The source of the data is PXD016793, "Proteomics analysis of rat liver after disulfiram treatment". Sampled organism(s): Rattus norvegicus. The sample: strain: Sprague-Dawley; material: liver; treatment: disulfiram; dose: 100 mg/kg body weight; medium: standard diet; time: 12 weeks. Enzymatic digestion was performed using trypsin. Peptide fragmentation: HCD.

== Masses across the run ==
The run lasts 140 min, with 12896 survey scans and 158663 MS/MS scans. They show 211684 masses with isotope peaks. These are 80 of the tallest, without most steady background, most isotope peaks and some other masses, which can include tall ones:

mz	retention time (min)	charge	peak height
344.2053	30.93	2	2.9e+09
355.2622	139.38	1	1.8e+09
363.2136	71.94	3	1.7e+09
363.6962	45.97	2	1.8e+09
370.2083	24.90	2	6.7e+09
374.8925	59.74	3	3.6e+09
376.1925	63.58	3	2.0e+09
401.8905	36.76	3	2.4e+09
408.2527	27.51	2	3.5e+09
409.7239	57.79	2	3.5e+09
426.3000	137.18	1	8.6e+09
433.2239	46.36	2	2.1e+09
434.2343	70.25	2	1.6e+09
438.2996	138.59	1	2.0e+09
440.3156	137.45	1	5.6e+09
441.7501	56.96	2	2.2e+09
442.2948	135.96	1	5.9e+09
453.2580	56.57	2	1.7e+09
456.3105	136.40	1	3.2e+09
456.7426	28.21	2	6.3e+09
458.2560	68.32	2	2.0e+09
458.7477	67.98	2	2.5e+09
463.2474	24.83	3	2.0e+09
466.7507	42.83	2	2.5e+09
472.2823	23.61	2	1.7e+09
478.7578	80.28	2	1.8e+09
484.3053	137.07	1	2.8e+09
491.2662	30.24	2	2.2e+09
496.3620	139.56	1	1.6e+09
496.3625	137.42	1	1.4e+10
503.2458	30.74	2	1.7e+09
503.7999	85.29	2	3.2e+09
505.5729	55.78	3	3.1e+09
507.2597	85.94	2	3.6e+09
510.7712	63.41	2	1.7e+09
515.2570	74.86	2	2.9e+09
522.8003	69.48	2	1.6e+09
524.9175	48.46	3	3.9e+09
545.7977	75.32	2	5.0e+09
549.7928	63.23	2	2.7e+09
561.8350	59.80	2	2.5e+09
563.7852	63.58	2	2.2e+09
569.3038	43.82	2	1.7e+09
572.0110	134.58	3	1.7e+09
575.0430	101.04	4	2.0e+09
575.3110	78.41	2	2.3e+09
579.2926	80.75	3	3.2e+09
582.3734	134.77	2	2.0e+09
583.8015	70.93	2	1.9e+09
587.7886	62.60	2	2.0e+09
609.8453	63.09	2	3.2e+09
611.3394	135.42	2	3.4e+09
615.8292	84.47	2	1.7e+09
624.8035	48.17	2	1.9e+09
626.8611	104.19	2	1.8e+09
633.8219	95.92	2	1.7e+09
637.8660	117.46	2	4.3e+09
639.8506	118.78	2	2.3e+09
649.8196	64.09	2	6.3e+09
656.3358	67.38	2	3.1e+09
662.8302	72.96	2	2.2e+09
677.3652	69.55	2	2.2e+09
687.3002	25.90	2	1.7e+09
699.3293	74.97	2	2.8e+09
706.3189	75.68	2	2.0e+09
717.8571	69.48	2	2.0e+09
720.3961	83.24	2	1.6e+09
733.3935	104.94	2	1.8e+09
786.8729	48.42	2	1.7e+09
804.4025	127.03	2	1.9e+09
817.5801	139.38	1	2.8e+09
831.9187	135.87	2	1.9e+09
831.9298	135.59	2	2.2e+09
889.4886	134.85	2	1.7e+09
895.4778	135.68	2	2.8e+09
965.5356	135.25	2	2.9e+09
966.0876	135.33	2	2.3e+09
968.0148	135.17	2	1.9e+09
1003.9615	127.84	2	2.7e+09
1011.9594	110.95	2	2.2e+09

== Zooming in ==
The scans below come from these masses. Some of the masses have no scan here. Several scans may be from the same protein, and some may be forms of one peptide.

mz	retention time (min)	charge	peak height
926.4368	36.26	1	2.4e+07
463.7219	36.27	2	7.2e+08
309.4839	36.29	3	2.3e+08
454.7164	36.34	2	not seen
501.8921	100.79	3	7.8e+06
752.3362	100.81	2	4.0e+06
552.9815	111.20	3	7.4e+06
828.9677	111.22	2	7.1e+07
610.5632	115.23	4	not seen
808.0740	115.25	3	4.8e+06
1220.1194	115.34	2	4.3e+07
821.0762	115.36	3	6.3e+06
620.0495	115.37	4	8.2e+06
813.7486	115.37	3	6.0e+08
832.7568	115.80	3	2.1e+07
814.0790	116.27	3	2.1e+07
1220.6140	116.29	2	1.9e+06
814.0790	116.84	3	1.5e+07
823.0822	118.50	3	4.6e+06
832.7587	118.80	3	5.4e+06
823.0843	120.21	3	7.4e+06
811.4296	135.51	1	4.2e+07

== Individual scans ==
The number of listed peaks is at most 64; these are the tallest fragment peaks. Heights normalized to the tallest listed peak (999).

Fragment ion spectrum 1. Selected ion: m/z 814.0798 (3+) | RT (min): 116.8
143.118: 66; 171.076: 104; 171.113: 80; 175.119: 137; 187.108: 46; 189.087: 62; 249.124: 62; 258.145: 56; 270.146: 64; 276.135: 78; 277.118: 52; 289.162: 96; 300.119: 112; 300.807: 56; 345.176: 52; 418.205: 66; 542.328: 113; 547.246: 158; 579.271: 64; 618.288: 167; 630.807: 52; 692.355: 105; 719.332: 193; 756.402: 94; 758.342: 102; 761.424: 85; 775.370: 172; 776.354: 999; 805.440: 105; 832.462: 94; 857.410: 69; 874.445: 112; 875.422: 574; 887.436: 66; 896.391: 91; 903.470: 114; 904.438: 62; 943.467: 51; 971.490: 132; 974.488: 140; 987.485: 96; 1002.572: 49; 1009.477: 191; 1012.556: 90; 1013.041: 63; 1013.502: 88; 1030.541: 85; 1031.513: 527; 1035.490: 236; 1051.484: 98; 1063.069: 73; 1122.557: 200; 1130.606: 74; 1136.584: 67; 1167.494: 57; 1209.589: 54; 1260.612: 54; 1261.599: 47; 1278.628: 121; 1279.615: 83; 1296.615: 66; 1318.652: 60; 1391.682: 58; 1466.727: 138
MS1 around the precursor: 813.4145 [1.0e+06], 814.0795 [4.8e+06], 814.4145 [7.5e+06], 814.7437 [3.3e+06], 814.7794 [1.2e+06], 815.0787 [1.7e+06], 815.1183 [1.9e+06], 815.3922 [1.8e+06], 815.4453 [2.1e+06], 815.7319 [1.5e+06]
Putative IDs:
1. STEPC(+57.02)AHLLISSIGVVGTAEQ(+0.98)NR [70%]
2. STEPC(+57.02)AHLLISSIGVVGTAEQN(+0.98)R [25%]
From: D-dopachrome decarboxylase (Ddt, P80254)
Identified fragments for the leading candidate:
y(1)+ +R 175.119
y(2)+ +N 289.162
y(3)+ +Q(+0.98) 418.205
y(4)+ +E 547.246
y(5)+ +A 618.288
y(6)+ +T 719.332
y(7)+ +G 776.354
y(8)+ +V 875.422
y(9)+ +V 974.488
y(10)+ +G 1031.513
y(13)+ +SSI 1318.652
b(2)+ +ST 189.087
b(8)+ 896.391
b(9)+ +L 1009.477
b(10)+ +I 1122.557
b(11)+ +S 1209.589
b(12)+ +S 1296.615
b(14)+ +IG 1466.727
y(7)-H2O+ 758.342
y(8)-H2O+ 857.410
y(10)-H2O+ 1013.502
b(2)-H2O+ 171.076
b(3)-H2O+ 300.119
b(12)-H2O+ 1278.628
b(13)-H2O+ 1391.682
IG-CO internal 143.118
IG internal 171.113
SIG internal 258.145
SSIG internal 345.176
PC(+57.02)AHL internal 579.271
PC(+57.02)AHLL internal 692.355

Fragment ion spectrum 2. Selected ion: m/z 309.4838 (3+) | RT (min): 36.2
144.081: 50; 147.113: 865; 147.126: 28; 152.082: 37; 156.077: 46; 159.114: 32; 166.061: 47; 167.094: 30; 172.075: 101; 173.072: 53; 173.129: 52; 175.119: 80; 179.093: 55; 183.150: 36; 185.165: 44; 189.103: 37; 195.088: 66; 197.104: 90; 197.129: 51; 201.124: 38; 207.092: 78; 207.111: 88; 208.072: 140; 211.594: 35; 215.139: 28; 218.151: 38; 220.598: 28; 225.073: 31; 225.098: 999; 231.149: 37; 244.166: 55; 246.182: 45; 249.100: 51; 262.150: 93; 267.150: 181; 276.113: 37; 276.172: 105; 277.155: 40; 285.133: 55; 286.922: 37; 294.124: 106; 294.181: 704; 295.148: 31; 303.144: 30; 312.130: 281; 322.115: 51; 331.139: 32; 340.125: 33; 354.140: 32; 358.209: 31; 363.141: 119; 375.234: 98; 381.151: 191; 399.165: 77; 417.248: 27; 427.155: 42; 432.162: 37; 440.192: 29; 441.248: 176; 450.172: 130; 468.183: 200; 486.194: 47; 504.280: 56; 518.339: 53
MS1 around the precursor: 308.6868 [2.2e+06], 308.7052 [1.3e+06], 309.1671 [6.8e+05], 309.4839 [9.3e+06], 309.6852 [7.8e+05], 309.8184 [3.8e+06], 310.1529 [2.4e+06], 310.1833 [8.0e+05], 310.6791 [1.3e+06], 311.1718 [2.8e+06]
Putative IDs:
1. SHSSSFFK [99%]
From: D-dopachrome decarboxylase (Ddt, P80254)
Identified fragments:
y(1)+ +K 147.113
y(2)+ +F 294.181
y(3)+ +F 441.248
b(2)+ +SH 225.098
b(3)+ +S 312.130
b(4)+ +S 399.165
b(5)+ +S 486.194
y(2)-H2O+ 276.172
y(2)-NH3+ 277.155
b(4)-H2O+ 381.151
b(5)-H2O+ 468.183
a(2)+ 197.104

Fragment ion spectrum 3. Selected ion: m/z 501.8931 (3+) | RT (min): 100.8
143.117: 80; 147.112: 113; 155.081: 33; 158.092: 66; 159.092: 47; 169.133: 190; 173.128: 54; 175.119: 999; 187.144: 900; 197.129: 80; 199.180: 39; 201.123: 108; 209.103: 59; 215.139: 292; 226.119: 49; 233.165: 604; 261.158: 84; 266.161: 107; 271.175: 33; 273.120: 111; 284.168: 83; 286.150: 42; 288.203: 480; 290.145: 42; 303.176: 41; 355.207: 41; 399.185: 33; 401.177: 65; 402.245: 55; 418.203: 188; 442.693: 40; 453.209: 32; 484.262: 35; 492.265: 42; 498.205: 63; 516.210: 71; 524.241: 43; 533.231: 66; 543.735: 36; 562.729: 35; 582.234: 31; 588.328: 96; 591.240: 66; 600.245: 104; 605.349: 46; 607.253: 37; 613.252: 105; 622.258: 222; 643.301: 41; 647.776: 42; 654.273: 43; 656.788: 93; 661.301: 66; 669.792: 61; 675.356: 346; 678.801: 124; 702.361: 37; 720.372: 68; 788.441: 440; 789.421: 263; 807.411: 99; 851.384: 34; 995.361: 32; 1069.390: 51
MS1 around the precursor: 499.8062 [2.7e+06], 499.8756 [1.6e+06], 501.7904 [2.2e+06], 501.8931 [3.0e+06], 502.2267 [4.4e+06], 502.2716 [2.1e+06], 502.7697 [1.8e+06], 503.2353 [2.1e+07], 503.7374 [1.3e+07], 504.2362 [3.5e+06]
Putative IDs:
1. FLTEELSLDQDR and a calcium ion in place of two protons (+37.947 Da), position not fixed by the fragments [90%]
From: D-dopachrome decarboxylase (Ddt, P80254)
Identified fragments:
y(1)+ +R 175.119
y(2)+ +D 290.145
y(3)+ +Q 418.203
y(4)+ +D 533.231
y(10)++ 622.258
y(11)++ +L 678.801
b(2)+ +FL 261.158
y(1)-NH3+ 158.092
y(2)-NH3+ 273.120
y(3)-NH3+ 401.177
y(4)-NH3+ 516.210
y(8)-H2O++ 498.205
y(9)-H2O++ 562.729
y(10)-H2O++ 613.252
y(11)-H2O++ 669.792
a(2)+ 233.165

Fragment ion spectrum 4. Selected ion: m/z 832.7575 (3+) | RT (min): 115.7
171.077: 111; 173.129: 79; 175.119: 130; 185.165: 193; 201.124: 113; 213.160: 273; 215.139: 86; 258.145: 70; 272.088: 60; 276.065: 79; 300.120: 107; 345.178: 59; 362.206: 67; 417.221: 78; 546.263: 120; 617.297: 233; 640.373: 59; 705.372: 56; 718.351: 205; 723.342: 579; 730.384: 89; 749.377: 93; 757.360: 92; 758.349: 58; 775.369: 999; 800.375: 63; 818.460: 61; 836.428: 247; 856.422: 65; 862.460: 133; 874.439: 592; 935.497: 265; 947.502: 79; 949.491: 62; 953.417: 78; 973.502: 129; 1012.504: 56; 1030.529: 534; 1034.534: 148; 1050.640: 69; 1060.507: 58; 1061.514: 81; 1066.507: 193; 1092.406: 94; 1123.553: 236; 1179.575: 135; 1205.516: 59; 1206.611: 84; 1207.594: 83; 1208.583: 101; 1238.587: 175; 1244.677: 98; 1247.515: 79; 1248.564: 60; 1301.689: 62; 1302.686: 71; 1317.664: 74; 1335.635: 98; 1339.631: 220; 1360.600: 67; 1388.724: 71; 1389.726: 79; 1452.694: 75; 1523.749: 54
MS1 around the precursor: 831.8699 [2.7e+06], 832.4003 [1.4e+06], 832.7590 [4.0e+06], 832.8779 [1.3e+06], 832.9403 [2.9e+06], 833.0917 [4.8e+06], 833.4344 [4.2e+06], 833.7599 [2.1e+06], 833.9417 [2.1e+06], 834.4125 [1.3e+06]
Putative IDs:
1. STEPC(+57.02)AH(+57.02)LLISSIGVVGTAEQNR [75%]
From: D-dopachrome decarboxylase (Ddt, P80254), if the peptide is right
Identified fragments:
y(1)+ +R 175.119
y(3)+ +QN 417.221
y(4)+ +E 546.263
y(5)+ +A 617.297
y(6)+ +T 718.351
y(7)+ +G 775.369
y(8)+ +V 874.439
y(9)+ +V 973.502
y(10)+ +G 1030.529
y(13)+ +SSI 1317.664
b(8)+ 953.417
b(9)+ +L 1066.507
b(10)+ +I 1179.575
b(14)+ 1523.749
y(7)-H2O+ 757.360
y(7)-NH3+ 758.349
y(8)-H2O+ 856.422
y(10)-H2O+ 1012.504
b(2)-H2O+ 171.077
b(3)-H2O+ 300.120
b(12)-H2O+ 1335.635
IS-CO internal 173.129
IS internal 201.124
SIG internal 258.145
SSIG internal 345.178
PC(+57.02)AH(+57.02)LL internal 749.377

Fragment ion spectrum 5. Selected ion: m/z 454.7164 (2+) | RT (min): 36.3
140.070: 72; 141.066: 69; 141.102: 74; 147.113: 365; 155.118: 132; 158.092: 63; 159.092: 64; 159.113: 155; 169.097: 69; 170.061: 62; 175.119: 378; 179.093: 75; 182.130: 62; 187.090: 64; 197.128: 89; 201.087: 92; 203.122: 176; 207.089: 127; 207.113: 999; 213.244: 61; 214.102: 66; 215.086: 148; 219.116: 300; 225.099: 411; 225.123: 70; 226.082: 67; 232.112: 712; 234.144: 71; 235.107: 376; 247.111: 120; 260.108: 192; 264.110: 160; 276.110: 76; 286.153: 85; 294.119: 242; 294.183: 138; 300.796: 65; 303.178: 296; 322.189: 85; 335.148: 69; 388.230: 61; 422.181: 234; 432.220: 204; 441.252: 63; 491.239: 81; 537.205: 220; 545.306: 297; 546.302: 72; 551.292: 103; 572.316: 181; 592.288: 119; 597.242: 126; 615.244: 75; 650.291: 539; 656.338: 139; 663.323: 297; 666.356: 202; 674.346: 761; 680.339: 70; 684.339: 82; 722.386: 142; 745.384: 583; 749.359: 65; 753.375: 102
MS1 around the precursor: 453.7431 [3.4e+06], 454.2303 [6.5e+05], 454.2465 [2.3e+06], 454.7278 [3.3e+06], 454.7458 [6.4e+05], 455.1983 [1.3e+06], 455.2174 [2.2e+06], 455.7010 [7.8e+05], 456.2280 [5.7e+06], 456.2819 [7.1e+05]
Putative IDs:
1. SHS(-18.01)SSFFK [25%]
2. S(-18.01)HSSSFFK [10%]
From: D-dopachrome decarboxylase (Ddt, P80254), if the peptide is right
Identified fragments for the leading candidate:
y(1)+ +K 147.113
y(2)+ +F 294.183
y(3)+ +F 441.252
y(6)+ +S(-18.01)SS 684.339
b(2)+ +SH 225.099
b(3)+ +S(-18.01) 294.119
b(2)-H2O+ 207.089
b(3)-H2O+ 276.110
b(6)-H2O+ 597.242

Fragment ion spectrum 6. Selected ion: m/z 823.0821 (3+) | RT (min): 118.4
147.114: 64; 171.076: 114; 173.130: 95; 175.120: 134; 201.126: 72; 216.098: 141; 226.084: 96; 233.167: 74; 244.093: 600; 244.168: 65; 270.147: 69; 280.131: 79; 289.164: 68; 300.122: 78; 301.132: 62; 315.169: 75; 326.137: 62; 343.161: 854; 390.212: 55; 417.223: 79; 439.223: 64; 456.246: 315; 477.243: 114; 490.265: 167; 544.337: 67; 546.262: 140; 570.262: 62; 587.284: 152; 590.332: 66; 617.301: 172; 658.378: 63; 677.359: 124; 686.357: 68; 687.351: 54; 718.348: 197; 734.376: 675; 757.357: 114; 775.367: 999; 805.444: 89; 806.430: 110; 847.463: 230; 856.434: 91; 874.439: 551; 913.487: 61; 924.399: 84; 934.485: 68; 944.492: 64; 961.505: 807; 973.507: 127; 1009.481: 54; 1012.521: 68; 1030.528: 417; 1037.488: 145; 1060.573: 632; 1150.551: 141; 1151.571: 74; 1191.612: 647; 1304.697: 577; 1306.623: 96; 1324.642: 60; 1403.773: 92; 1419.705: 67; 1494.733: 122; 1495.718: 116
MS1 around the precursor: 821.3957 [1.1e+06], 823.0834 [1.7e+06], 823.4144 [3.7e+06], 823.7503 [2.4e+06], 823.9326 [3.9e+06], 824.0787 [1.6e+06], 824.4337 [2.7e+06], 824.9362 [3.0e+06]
Putative IDs: unassigned

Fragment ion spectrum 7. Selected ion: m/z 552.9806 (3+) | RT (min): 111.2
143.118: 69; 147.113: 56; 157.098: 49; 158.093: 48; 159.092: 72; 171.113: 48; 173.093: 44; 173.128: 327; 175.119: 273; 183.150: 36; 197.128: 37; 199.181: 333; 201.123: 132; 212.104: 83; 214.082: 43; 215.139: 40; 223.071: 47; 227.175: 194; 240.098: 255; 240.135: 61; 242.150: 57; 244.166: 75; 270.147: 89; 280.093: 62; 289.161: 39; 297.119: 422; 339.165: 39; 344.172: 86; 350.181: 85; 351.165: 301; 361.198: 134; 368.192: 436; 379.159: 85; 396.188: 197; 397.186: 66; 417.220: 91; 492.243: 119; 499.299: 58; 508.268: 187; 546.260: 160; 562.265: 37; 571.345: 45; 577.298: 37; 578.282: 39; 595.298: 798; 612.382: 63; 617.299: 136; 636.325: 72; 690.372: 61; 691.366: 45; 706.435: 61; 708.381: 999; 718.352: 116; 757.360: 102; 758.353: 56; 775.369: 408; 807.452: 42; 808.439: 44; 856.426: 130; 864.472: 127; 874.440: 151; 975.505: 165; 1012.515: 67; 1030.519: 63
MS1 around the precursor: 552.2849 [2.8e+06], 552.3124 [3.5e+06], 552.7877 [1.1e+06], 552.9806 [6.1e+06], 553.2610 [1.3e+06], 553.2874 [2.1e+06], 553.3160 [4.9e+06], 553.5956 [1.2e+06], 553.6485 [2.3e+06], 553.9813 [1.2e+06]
Putative IDs:
1. LLISSIGVVGTAEQNR [99%]
From: D-dopachrome decarboxylase (Ddt, P80254)
Identified fragments:
y(1)+ +R 175.119
y(2)+ +N 289.161
y(3)+ +Q 417.220
y(4)+ +E 546.260
y(5)+ +A 617.299
y(6)+ +T 718.352
y(7)+ +G 775.369
y(8)+ +V 874.440
y(10)+ +GV 1030.519
b(2)+ +LL 227.175
y(1)-NH3+ 158.093
y(6)-NH3++ 351.165
y(7)-H2O+ 757.360
y(8)-H2O+ 856.426
y(10)-H2O+ 1012.515
a(2)+ 199.181

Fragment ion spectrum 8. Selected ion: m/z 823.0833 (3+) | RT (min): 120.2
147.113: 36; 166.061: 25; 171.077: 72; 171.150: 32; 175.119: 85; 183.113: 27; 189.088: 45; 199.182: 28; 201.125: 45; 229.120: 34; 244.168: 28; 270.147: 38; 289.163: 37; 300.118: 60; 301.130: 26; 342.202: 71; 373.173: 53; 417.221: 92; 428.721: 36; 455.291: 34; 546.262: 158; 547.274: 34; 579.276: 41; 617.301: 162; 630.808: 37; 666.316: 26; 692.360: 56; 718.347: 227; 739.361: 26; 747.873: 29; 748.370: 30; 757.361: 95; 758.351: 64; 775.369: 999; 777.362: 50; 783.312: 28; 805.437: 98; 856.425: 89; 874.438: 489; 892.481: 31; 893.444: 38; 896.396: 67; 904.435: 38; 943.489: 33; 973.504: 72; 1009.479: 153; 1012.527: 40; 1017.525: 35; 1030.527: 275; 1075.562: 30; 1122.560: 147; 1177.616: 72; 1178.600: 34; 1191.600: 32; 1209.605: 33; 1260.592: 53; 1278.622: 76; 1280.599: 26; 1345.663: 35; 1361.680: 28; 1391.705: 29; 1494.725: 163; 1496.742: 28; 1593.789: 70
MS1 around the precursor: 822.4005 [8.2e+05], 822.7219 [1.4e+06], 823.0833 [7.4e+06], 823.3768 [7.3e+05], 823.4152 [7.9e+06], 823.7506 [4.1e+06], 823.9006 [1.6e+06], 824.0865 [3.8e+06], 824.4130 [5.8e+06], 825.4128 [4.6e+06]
Against scan 7, the neutral mass is about 810.31 Da heavier. Shared peaks include that scan's y(2)+, y(3)+, y(4)+, y(5)+, y(6)+, y(7)+, y(8)+ and y(10)+.
Putative IDs:
1. STEPC(+57.02)AHLLISS(+27.99)IGVVGTAEQNR [70%]
2. STEPC(+57.02)AHLLIS(+27.99)SIGVVGTAEQNR [5%]
From: D-dopachrome decarboxylase (Ddt, P80254), if the peptide is right
Identified fragments for the leading candidate:
y(1)+ +R 175.119
y(2)+ +N 289.163
y(3)+ +Q 417.221
y(4)+ +E 546.262
y(5)+ +A 617.301
y(6)+ +T 718.347
y(7)+ +G 775.369
y(8)+ +V 874.438
y(9)+ +V 973.504
y(10)+ +G 1030.527
y(13)+ +SS(+27.99)I 1345.663
y(20)++ 1075.562
b(2)+ +ST 189.088
b(7)+ 783.312
b(8)+ +L 896.396
b(9)+ +L 1009.479
b(10)+ +I 1122.560
b(11)+ +S 1209.605
b(14)+ +S(+27.99)IG 1494.725
b(14)++ 747.873
b(15)+ +V 1593.789
y(7)-H2O+ 757.361
y(7)-NH3+ 758.351
y(8)-H2O+ 856.425
y(8)-H2O++ 428.721
y(10)-H2O+ 1012.527
b(2)-H2O+ 171.077
b(3)-H2O+ 300.118
b(11)-H2O+ 1191.600
IS-H2O internal 183.113
IS internal 201.125
S(+27.99)I internal 229.120
SS(+27.99)IG internal 373.173
PC(+57.02)AHLL internal 692.360
b(14)++ 13C 748.370

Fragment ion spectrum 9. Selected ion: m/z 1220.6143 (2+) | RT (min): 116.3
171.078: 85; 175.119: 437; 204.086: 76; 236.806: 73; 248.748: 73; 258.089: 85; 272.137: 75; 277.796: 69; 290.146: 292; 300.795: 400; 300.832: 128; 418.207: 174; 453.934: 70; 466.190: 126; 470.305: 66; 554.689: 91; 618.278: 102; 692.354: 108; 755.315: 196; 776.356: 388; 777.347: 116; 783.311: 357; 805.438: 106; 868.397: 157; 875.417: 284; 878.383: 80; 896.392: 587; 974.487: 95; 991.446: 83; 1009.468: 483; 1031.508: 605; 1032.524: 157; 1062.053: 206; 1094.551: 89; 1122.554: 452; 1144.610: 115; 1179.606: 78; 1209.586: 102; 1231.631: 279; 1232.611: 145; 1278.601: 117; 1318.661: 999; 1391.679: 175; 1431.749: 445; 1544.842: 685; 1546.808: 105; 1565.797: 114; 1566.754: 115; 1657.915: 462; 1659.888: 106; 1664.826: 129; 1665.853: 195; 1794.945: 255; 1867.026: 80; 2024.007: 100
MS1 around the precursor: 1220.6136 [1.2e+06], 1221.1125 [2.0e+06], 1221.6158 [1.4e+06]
Putative IDs:
1. STEPC(+57.02)AHLLISSIGVVGTAEQN(+0.98)R [98%]
From: D-dopachrome decarboxylase (Ddt, P80254)
Identified fragments:
y(1)+ +R 175.119
y(2)+ +N(+0.98) 290.146
y(3)+ +Q 418.207
y(5)+ +AE 618.278
y(7)+ +GT 776.356
y(8)+ +V 875.417
y(9)+ +V 974.487
y(10)+ +G 1031.508
y(11)+ +I 1144.610
y(12)+ +S 1231.631
y(13)+ +S 1318.661
y(14)+ +I 1431.749
y(15)+ +L 1544.842
y(16)+ +L 1657.915
y(17)+ +H 1794.945
y(20)++ +PC(+57.02)A 1062.053
b(7)+ 783.311
b(8)+ +L 896.392
b(9)+ +L 1009.468
b(10)+ +I 1122.554
b(11)+ +S 1209.586
b(15)+ 1565.797
y(2)-H2O+ 272.137
b(2)-H2O+ 171.078
b(8)-H2O+ 878.383
b(12)-H2O+ 1278.601
b(13)-H2O+ 1391.679
a(7)+ 755.315
a(8)+ 868.397
PC(+57.02) internal 258.089
PC(+57.02)AH internal 466.190
PC(+57.02)AHLL internal 692.354

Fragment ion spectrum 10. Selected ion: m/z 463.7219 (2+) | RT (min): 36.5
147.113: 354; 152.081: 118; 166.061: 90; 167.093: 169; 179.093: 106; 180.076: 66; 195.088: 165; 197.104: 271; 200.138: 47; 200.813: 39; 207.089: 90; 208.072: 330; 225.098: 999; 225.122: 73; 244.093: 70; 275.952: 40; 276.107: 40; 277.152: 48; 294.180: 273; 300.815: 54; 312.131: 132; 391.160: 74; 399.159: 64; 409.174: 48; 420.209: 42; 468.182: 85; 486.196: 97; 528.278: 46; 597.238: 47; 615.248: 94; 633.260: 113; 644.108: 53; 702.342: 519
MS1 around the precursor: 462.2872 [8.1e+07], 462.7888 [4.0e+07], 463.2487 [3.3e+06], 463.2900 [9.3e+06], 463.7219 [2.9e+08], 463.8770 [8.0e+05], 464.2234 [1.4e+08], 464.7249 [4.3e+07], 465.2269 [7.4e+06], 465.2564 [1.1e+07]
The same neutral mass as scan 2, in a different charge state and at about the same time. The peaks in common include scan 2's b(2)+, b(3)+, b(4)+, b(5)+, y(1)+ and y(2)+.
Putative IDs:
1. SHSSSFFK [99%]
From: D-dopachrome decarboxylase (Ddt, P80254)
Identified fragments:
y(1)+ +K 147.113
y(2)+ +F 294.180
y(4)+ +SF 528.278
y(6)+ +SS 702.342
y(7)++ +H 420.209
b(2)+ +SH 225.098
b(3)+ +S 312.131
b(4)+ +S 399.159
b(5)+ +S 486.196
b(6)+ +F 633.260
y(2)-NH3+ 277.152
b(2)-H2O+ 207.089
b(5)-H2O+ 468.182
b(6)-H2O+ 615.248
a(2)+ 197.104

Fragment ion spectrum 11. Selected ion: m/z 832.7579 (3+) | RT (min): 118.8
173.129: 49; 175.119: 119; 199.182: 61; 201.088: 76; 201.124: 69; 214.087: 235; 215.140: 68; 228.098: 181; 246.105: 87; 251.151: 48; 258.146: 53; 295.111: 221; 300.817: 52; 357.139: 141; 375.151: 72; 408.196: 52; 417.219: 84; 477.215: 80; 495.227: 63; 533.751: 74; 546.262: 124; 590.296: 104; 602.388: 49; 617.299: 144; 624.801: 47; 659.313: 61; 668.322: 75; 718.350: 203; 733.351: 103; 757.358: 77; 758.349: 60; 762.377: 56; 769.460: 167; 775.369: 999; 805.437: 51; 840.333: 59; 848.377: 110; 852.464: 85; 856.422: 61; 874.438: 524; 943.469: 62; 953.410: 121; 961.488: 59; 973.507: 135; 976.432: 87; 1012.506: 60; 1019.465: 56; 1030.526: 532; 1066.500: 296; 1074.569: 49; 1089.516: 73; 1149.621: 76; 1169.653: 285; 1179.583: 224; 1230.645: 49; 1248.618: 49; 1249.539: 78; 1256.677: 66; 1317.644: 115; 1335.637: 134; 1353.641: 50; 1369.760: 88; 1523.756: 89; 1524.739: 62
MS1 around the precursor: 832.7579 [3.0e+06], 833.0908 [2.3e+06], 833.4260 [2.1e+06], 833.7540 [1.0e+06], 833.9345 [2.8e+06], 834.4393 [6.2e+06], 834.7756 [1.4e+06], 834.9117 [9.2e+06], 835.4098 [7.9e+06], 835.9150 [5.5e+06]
Against scan 7, this peptide measures about 839.33 Da heavier. Shared peaks include that scan's y(1)+, y(3)+, y(4)+, y(5)+, y(6)+, y(7)+, y(8)+ and y(10)+. Moved by the same mass: that scan's b(2)+ to 1066.500 (b(9)+ here).
Putative IDs:
1. (+57.02)-STEPC(+57.02)AHLLISSIGVVGTAEQNR [60%]
From: D-dopachrome decarboxylase (Ddt, P80254), if the peptide is right
Identified fragments:
y(1)+ +R 175.119
y(3)+ +QN 417.219
y(4)+ +E 546.262
y(5)+ +A 617.299
y(6)+ +T 718.350
y(7)+ +G 775.369
y(8)+ +V 874.438
y(9)+ +V 973.507
y(10)+ +G 1030.526
y(12)+ +SI 1230.645
b(2)+ +(+57.02)-ST 246.105
b(3)+ +E 375.151
b(7)+ 840.333
b(8)+ +L 953.410
b(8)++ 477.215
b(9)+ +L 1066.500
b(9)++ 533.751
b(10)+ +I 1179.583
b(10)++ 590.296
b(12)+ +SS 1353.641
b(14)+ +IG 1523.756
b(14)++ 762.377
y(7)-H2O+ 757.358
y(7)-NH3+ 758.349
y(8)-H2O+ 856.422
y(10)-H2O+ 1012.506
b(2)-H2O+ 228.098
b(3)-H2O+ 357.139
b(11)-H2O+ 1248.618
b(11)-H2O++ 624.801
b(12)-H2O+ 1335.637
b(12)-H2O++ 668.322
IS-CO internal 173.129
AE internal 201.088
IS internal 201.124
HL internal 251.151
SIG internal 258.146

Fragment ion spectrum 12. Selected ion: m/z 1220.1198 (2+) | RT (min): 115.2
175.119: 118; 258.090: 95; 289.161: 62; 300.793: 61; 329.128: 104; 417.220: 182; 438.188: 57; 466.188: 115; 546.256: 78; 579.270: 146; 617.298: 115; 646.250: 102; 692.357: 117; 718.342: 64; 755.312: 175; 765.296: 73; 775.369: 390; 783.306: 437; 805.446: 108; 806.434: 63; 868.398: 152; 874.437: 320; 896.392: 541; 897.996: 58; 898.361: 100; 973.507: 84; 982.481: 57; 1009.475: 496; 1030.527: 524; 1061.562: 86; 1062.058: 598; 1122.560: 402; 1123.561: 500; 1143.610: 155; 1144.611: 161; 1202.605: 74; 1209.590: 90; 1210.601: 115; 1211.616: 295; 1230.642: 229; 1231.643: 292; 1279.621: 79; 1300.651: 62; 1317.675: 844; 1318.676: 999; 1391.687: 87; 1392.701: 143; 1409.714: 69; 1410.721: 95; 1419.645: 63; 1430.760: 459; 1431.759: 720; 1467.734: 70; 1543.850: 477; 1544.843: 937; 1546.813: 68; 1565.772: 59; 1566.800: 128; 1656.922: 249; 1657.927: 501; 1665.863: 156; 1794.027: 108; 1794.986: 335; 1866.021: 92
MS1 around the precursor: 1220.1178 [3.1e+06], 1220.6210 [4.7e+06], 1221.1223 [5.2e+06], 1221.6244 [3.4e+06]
Relative to scan 9, this peptide measures about 0.99 Da lighter. The peaks in common include scan 9's b(7)+, b(8)+, b(9)+, b(10)+, b(11)+ and y(1)+. Moved by the same mass: scan 9's y(2)+ to 289.161, y(3)+ to 417.220, y(5)+ to 617.298, y(7)+ to 775.369, y(8)+ to 874.437.
Putative IDs:
1. STEPC(+57.02)AHLLISSIGVVGTAEQNR [99%]
From: D-dopachrome decarboxylase (Ddt, P80254)
Identified fragments:
y(1)+ +R 175.119
y(2)+ +N 289.161
y(3)+ +Q 417.220
y(4)+ +E 546.256
y(5)+ +A 617.298
y(6)+ +T 718.342
y(7)+ +G 775.369
y(8)+ +V 874.437
y(9)+ +V 973.507
y(10)+ +G 1030.527
y(11)+ +I 1143.610
y(12)+ +S 1230.642
y(13)+ +S 1317.675
y(14)+ +I 1430.760
y(15)+ +L 1543.850
y(16)+ +L 1656.922
y(20)++ 1061.562
b(6)+ 646.250
b(7)+ +H 783.306
b(8)+ +L 896.392
b(9)+ +L 1009.475
b(10)+ +I 1122.560
b(11)+ +S 1209.590
b(13)+ +SI 1409.714
y(13)-NH3+ 1300.651
b(7)-H2O+ 765.296
b(13)-H2O+ 1391.687
a(7)+ 755.312
a(8)+ 868.398
parent-NH3++ 1211.616
PC(+57.02) internal 258.090
PC(+57.02)A internal 329.128
PC(+57.02)AH internal 466.188
PC(+57.02)AHL internal 579.270
PC(+57.02)AHLL internal 692.357
b(10)+ 13C 1123.561
y(11)+ 13C 1144.611
b(11)+ 13C 1210.601
y(12)+ 13C 1231.643
y(13)+ 13C 1318.676
b(13)-H2O+ 13C 1392.701
b(13)+ 13C 1410.721
y(14)+ 13C 1431.759

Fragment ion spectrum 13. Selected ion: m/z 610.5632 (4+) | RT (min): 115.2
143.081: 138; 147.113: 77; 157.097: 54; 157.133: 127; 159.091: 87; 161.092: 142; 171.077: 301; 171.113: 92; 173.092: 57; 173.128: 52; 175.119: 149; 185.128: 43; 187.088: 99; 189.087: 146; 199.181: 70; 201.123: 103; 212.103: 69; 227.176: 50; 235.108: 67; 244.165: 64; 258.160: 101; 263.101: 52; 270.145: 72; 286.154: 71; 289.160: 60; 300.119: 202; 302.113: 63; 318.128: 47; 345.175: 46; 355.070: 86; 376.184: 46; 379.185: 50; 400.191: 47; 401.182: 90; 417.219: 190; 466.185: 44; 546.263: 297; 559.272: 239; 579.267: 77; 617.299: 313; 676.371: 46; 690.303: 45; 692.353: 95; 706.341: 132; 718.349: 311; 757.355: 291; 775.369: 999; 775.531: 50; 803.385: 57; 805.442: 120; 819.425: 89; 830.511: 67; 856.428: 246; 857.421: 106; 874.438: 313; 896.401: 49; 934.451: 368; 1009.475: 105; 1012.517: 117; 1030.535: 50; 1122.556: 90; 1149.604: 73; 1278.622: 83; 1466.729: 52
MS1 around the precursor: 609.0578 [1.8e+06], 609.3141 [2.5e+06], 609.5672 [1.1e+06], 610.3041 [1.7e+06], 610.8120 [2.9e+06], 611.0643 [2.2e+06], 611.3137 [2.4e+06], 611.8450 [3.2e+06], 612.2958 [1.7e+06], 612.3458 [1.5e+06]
The same neutral mass as scan 12, in a different charge state and at about the same time. The peaks in common include scan 12's y(2)+, y(3)+, y(4)+, y(5)+, y(6)+, y(7)+, y(8)+ and y(10)+.
Putative IDs:
1. STEPC(+57.02)AHLLISSIGVVGTAEQNR [99%]
From: D-dopachrome decarboxylase (Ddt, P80254)
Identified fragments:
y(1)+ +R 175.119
y(2)+ +N 289.160
y(3)+ +Q 417.219
y(4)+ +E 546.263
y(5)+ +A 617.299
y(6)+ +T 718.349
y(7)+ +G 775.369
y(8)+ +V 874.438
y(10)+ +GV 1030.535
b(2)+ +ST 189.087
b(3)+ +E 318.128
b(8)+ 896.401
b(9)+ +L 1009.475
b(10)+ +I 1122.556
b(14)+ 1466.729
y(3)-NH3+ 400.191
y(7)-H2O+ 757.355
y(7)-H2O++ 379.185
y(8)-H2O+ 856.428
y(8)-NH3+ 857.421
y(10)-H2O+ 1012.517
b(2)-H2O+ 171.077
b(3)-H2O+ 300.119
b(12)-H2O+ 1278.622
a(2)+ 161.092
GV internal 157.097
IG internal 171.113
TA internal 173.092
IS-CO internal 173.128
LL-CO internal 199.181
IS internal 201.123
LL internal 227.176
SSIG internal 345.175
PC(+57.02)AH internal 466.185
PC(+57.02)AHL internal 579.267
PC(+57.02)AHLL internal 692.353

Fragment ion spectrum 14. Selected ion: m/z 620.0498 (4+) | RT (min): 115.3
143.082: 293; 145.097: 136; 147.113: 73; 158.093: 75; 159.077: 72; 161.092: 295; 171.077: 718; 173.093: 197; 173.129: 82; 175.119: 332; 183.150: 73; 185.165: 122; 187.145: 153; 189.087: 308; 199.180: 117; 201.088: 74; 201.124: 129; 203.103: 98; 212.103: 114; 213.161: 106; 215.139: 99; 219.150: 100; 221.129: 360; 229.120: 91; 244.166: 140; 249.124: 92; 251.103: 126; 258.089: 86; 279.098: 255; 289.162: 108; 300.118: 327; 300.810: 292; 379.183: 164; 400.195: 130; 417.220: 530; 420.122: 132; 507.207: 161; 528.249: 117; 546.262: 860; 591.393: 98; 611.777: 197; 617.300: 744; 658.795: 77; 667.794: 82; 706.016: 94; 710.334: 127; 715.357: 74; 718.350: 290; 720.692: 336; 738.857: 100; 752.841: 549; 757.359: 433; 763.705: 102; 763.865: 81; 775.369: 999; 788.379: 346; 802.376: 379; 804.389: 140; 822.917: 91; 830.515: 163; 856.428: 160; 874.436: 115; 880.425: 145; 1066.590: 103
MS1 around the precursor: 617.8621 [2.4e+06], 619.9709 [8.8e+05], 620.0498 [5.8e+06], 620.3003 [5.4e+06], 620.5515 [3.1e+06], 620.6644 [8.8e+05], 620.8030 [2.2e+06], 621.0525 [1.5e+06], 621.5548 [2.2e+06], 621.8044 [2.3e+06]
Relative to scan 12, this peptide measures about 37.95 Da heavier. The peaks in common include that scan's y(1)+, y(2)+, y(3)+, y(4)+, y(5)+, y(6)+, y(7)+ and y(8)+.
Putative IDs:
1. STEPC(+57.02)AHLLISSIGVVGTAEQNR + a calcium ion in place of two protons (+37.947 Da) (site open) [90%]
From: D-dopachrome decarboxylase (Ddt, P80254)
Identified fragments:
y(1)+ +R 175.119
y(2)+ +N 289.162
y(3)+ +Q 417.220
y(4)+ +E 546.262
y(5)+ +A 617.300
y(6)+ +T 718.350
y(7)+ +G 775.369
y(8)+ +V 874.436
y(21)+++ 763.705
b(2)+ +ST 189.087
b(12)++ 667.794
b(14)++ +IG 752.841
b(15)++ +V 802.376
b(17)++ +VG 880.425
y(1)-NH3+ 158.093
y(3)-NH3+ 400.195
y(4)-H2O+ 528.249
y(7)-H2O+ 757.359
y(7)-H2O++ 379.183
y(8)-H2O+ 856.428
b(2)-H2O+ 171.077
a(2)+ 161.092
TA-CO internal 145.097
GT internal 159.077
TA internal 173.093
IS-CO internal 173.129
AE internal 201.088
IS internal 201.124
PC(+57.02) internal 258.089

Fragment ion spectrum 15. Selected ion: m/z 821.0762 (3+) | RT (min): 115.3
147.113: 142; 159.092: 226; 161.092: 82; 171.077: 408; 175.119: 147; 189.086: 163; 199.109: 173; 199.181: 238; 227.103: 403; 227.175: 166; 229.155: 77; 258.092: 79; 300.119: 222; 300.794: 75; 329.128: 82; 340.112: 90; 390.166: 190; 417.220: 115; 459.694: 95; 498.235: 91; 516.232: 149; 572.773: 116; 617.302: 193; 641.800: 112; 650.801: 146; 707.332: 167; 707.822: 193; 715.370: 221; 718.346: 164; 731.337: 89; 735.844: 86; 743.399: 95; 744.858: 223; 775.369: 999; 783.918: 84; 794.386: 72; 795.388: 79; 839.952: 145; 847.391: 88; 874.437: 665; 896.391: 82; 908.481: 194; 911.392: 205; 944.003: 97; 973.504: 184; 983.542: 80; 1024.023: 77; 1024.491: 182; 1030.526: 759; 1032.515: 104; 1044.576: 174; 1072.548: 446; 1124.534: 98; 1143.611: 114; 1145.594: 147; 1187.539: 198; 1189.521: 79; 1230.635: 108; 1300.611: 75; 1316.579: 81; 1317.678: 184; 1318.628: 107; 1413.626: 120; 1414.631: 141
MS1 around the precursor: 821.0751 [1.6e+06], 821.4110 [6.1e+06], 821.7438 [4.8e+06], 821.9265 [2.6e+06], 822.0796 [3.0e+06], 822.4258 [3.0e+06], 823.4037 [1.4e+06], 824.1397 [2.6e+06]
Putative IDs: none found

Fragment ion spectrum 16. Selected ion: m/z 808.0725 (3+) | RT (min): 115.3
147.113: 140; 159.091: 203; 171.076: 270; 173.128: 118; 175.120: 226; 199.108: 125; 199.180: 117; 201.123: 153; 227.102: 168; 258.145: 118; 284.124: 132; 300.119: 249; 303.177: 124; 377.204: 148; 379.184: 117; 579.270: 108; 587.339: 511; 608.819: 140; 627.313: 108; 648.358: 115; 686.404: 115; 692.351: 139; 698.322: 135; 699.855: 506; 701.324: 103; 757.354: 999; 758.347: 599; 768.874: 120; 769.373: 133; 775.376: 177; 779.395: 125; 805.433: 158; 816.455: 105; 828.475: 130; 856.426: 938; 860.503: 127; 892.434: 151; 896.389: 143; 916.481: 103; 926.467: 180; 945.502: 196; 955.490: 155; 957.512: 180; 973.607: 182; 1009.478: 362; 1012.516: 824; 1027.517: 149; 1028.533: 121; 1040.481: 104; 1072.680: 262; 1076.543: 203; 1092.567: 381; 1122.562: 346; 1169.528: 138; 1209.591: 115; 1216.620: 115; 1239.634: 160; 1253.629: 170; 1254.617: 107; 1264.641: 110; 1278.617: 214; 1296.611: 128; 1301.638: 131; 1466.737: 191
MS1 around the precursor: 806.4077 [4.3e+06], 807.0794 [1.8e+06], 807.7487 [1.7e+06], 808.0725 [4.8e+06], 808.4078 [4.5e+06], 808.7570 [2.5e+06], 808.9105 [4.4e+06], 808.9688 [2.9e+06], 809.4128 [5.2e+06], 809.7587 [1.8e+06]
Putative IDs:
1. STEPC(+57.02)AHLLISSIGVVGTAEQN(-17.03)R [25%]
2. STEPC(+57.02)AHLLISSIGVVGTAEQ(-17.03)NR [15%]
From: D-dopachrome decarboxylase (Ddt, P80254), if the peptide is right
Identified fragments for the leading candidate:
y(1)+ +R 175.120
y(6)+ 701.324
y(7)+ +G 758.347
b(8)+ 896.389
b(9)+ +L 1009.478
b(10)+ +I 1122.562
b(11)+ +S 1209.591
b(12)+ +S 1296.611
b(14)+ +IG 1466.737
b(2)-H2O+ 171.076
b(3)-H2O+ 300.119
b(12)-H2O+ 1278.617
SIG internal 258.145
PC(+57.02)AHL internal 579.270
PC(+57.02)AHLL internal 692.351

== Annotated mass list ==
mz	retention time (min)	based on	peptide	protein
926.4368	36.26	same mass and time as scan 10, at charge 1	SHSSSFFK	Ddt
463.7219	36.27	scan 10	SHSSSFFK	Ddt
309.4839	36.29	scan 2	SHSSSFFK	Ddt
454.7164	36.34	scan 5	SHS(-18.01)SSFFK (only a guess)	Ddt, if the peptide is right
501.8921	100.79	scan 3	FLTEELSLDQDR + a calcium ion in place of two protons (+37.947 Da) (site open)	Ddt
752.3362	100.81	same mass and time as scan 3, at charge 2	FLTEELSLDQDR plus a calcium ion in place of two protons (+37.947 Da), site not determined	Ddt
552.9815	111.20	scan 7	LLISSIGVVGTAEQNR	Ddt
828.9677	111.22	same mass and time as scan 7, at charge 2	LLISSIGVVGTAEQNR	Ddt
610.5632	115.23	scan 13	STEPC(+57.02)AHLLISSIGVVGTAEQNR	Ddt
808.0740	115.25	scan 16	STEPC(+57.02)AHLLISSIGVVGTAEQN(-17.03)R (only a guess)	Ddt, if the peptide is right
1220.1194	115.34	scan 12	STEPC(+57.02)AHLLISSIGVVGTAEQNR	Ddt
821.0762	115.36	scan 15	not assigned	-
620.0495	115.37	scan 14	STEPC(+57.02)AHLLISSIGVVGTAEQNR, carrying a calcium ion in place of two protons (+37.947 Da) at an undetermined site	Ddt
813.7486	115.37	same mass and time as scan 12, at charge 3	STEPC(+57.02)AHLLISSIGVVGTAEQNR	Ddt
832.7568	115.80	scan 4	STEPC(+57.02)AH(+57.02)LLISSIGVVGTAEQNR (uncertain)	Ddt, if the peptide is right
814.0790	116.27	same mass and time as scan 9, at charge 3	STEPC(+57.02)AHLLISSIGVVGTAEQN(+0.98)R	Ddt
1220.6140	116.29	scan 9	STEPC(+57.02)AHLLISSIGVVGTAEQN(+0.98)R	Ddt
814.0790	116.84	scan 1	STEPC(+57.02)AHLLISSIGVVGTAEQ(+0.98)NR (site uncertain)	Ddt
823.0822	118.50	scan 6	not assigned	-
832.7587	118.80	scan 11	(+57.02)-STEPC(+57.02)AHLLISSIGVVGTAEQNR (uncertain)	Ddt, if the peptide is right
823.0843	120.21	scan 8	STEPC(+57.02)AHLLISS(+27.99)IGVVGTAEQNR (uncertain)	Ddt, if the peptide is right
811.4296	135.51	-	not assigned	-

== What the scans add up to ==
- Scans 1, 2, 3, 7, 9, 10, 12, 13 and 14: 4 peptides of D-dopachrome decarboxylase (Ddt, P80254). These scans cover residues 53-95 of its 118 residues. Scans 4, 5, 8, 11 and 16 may belong here too.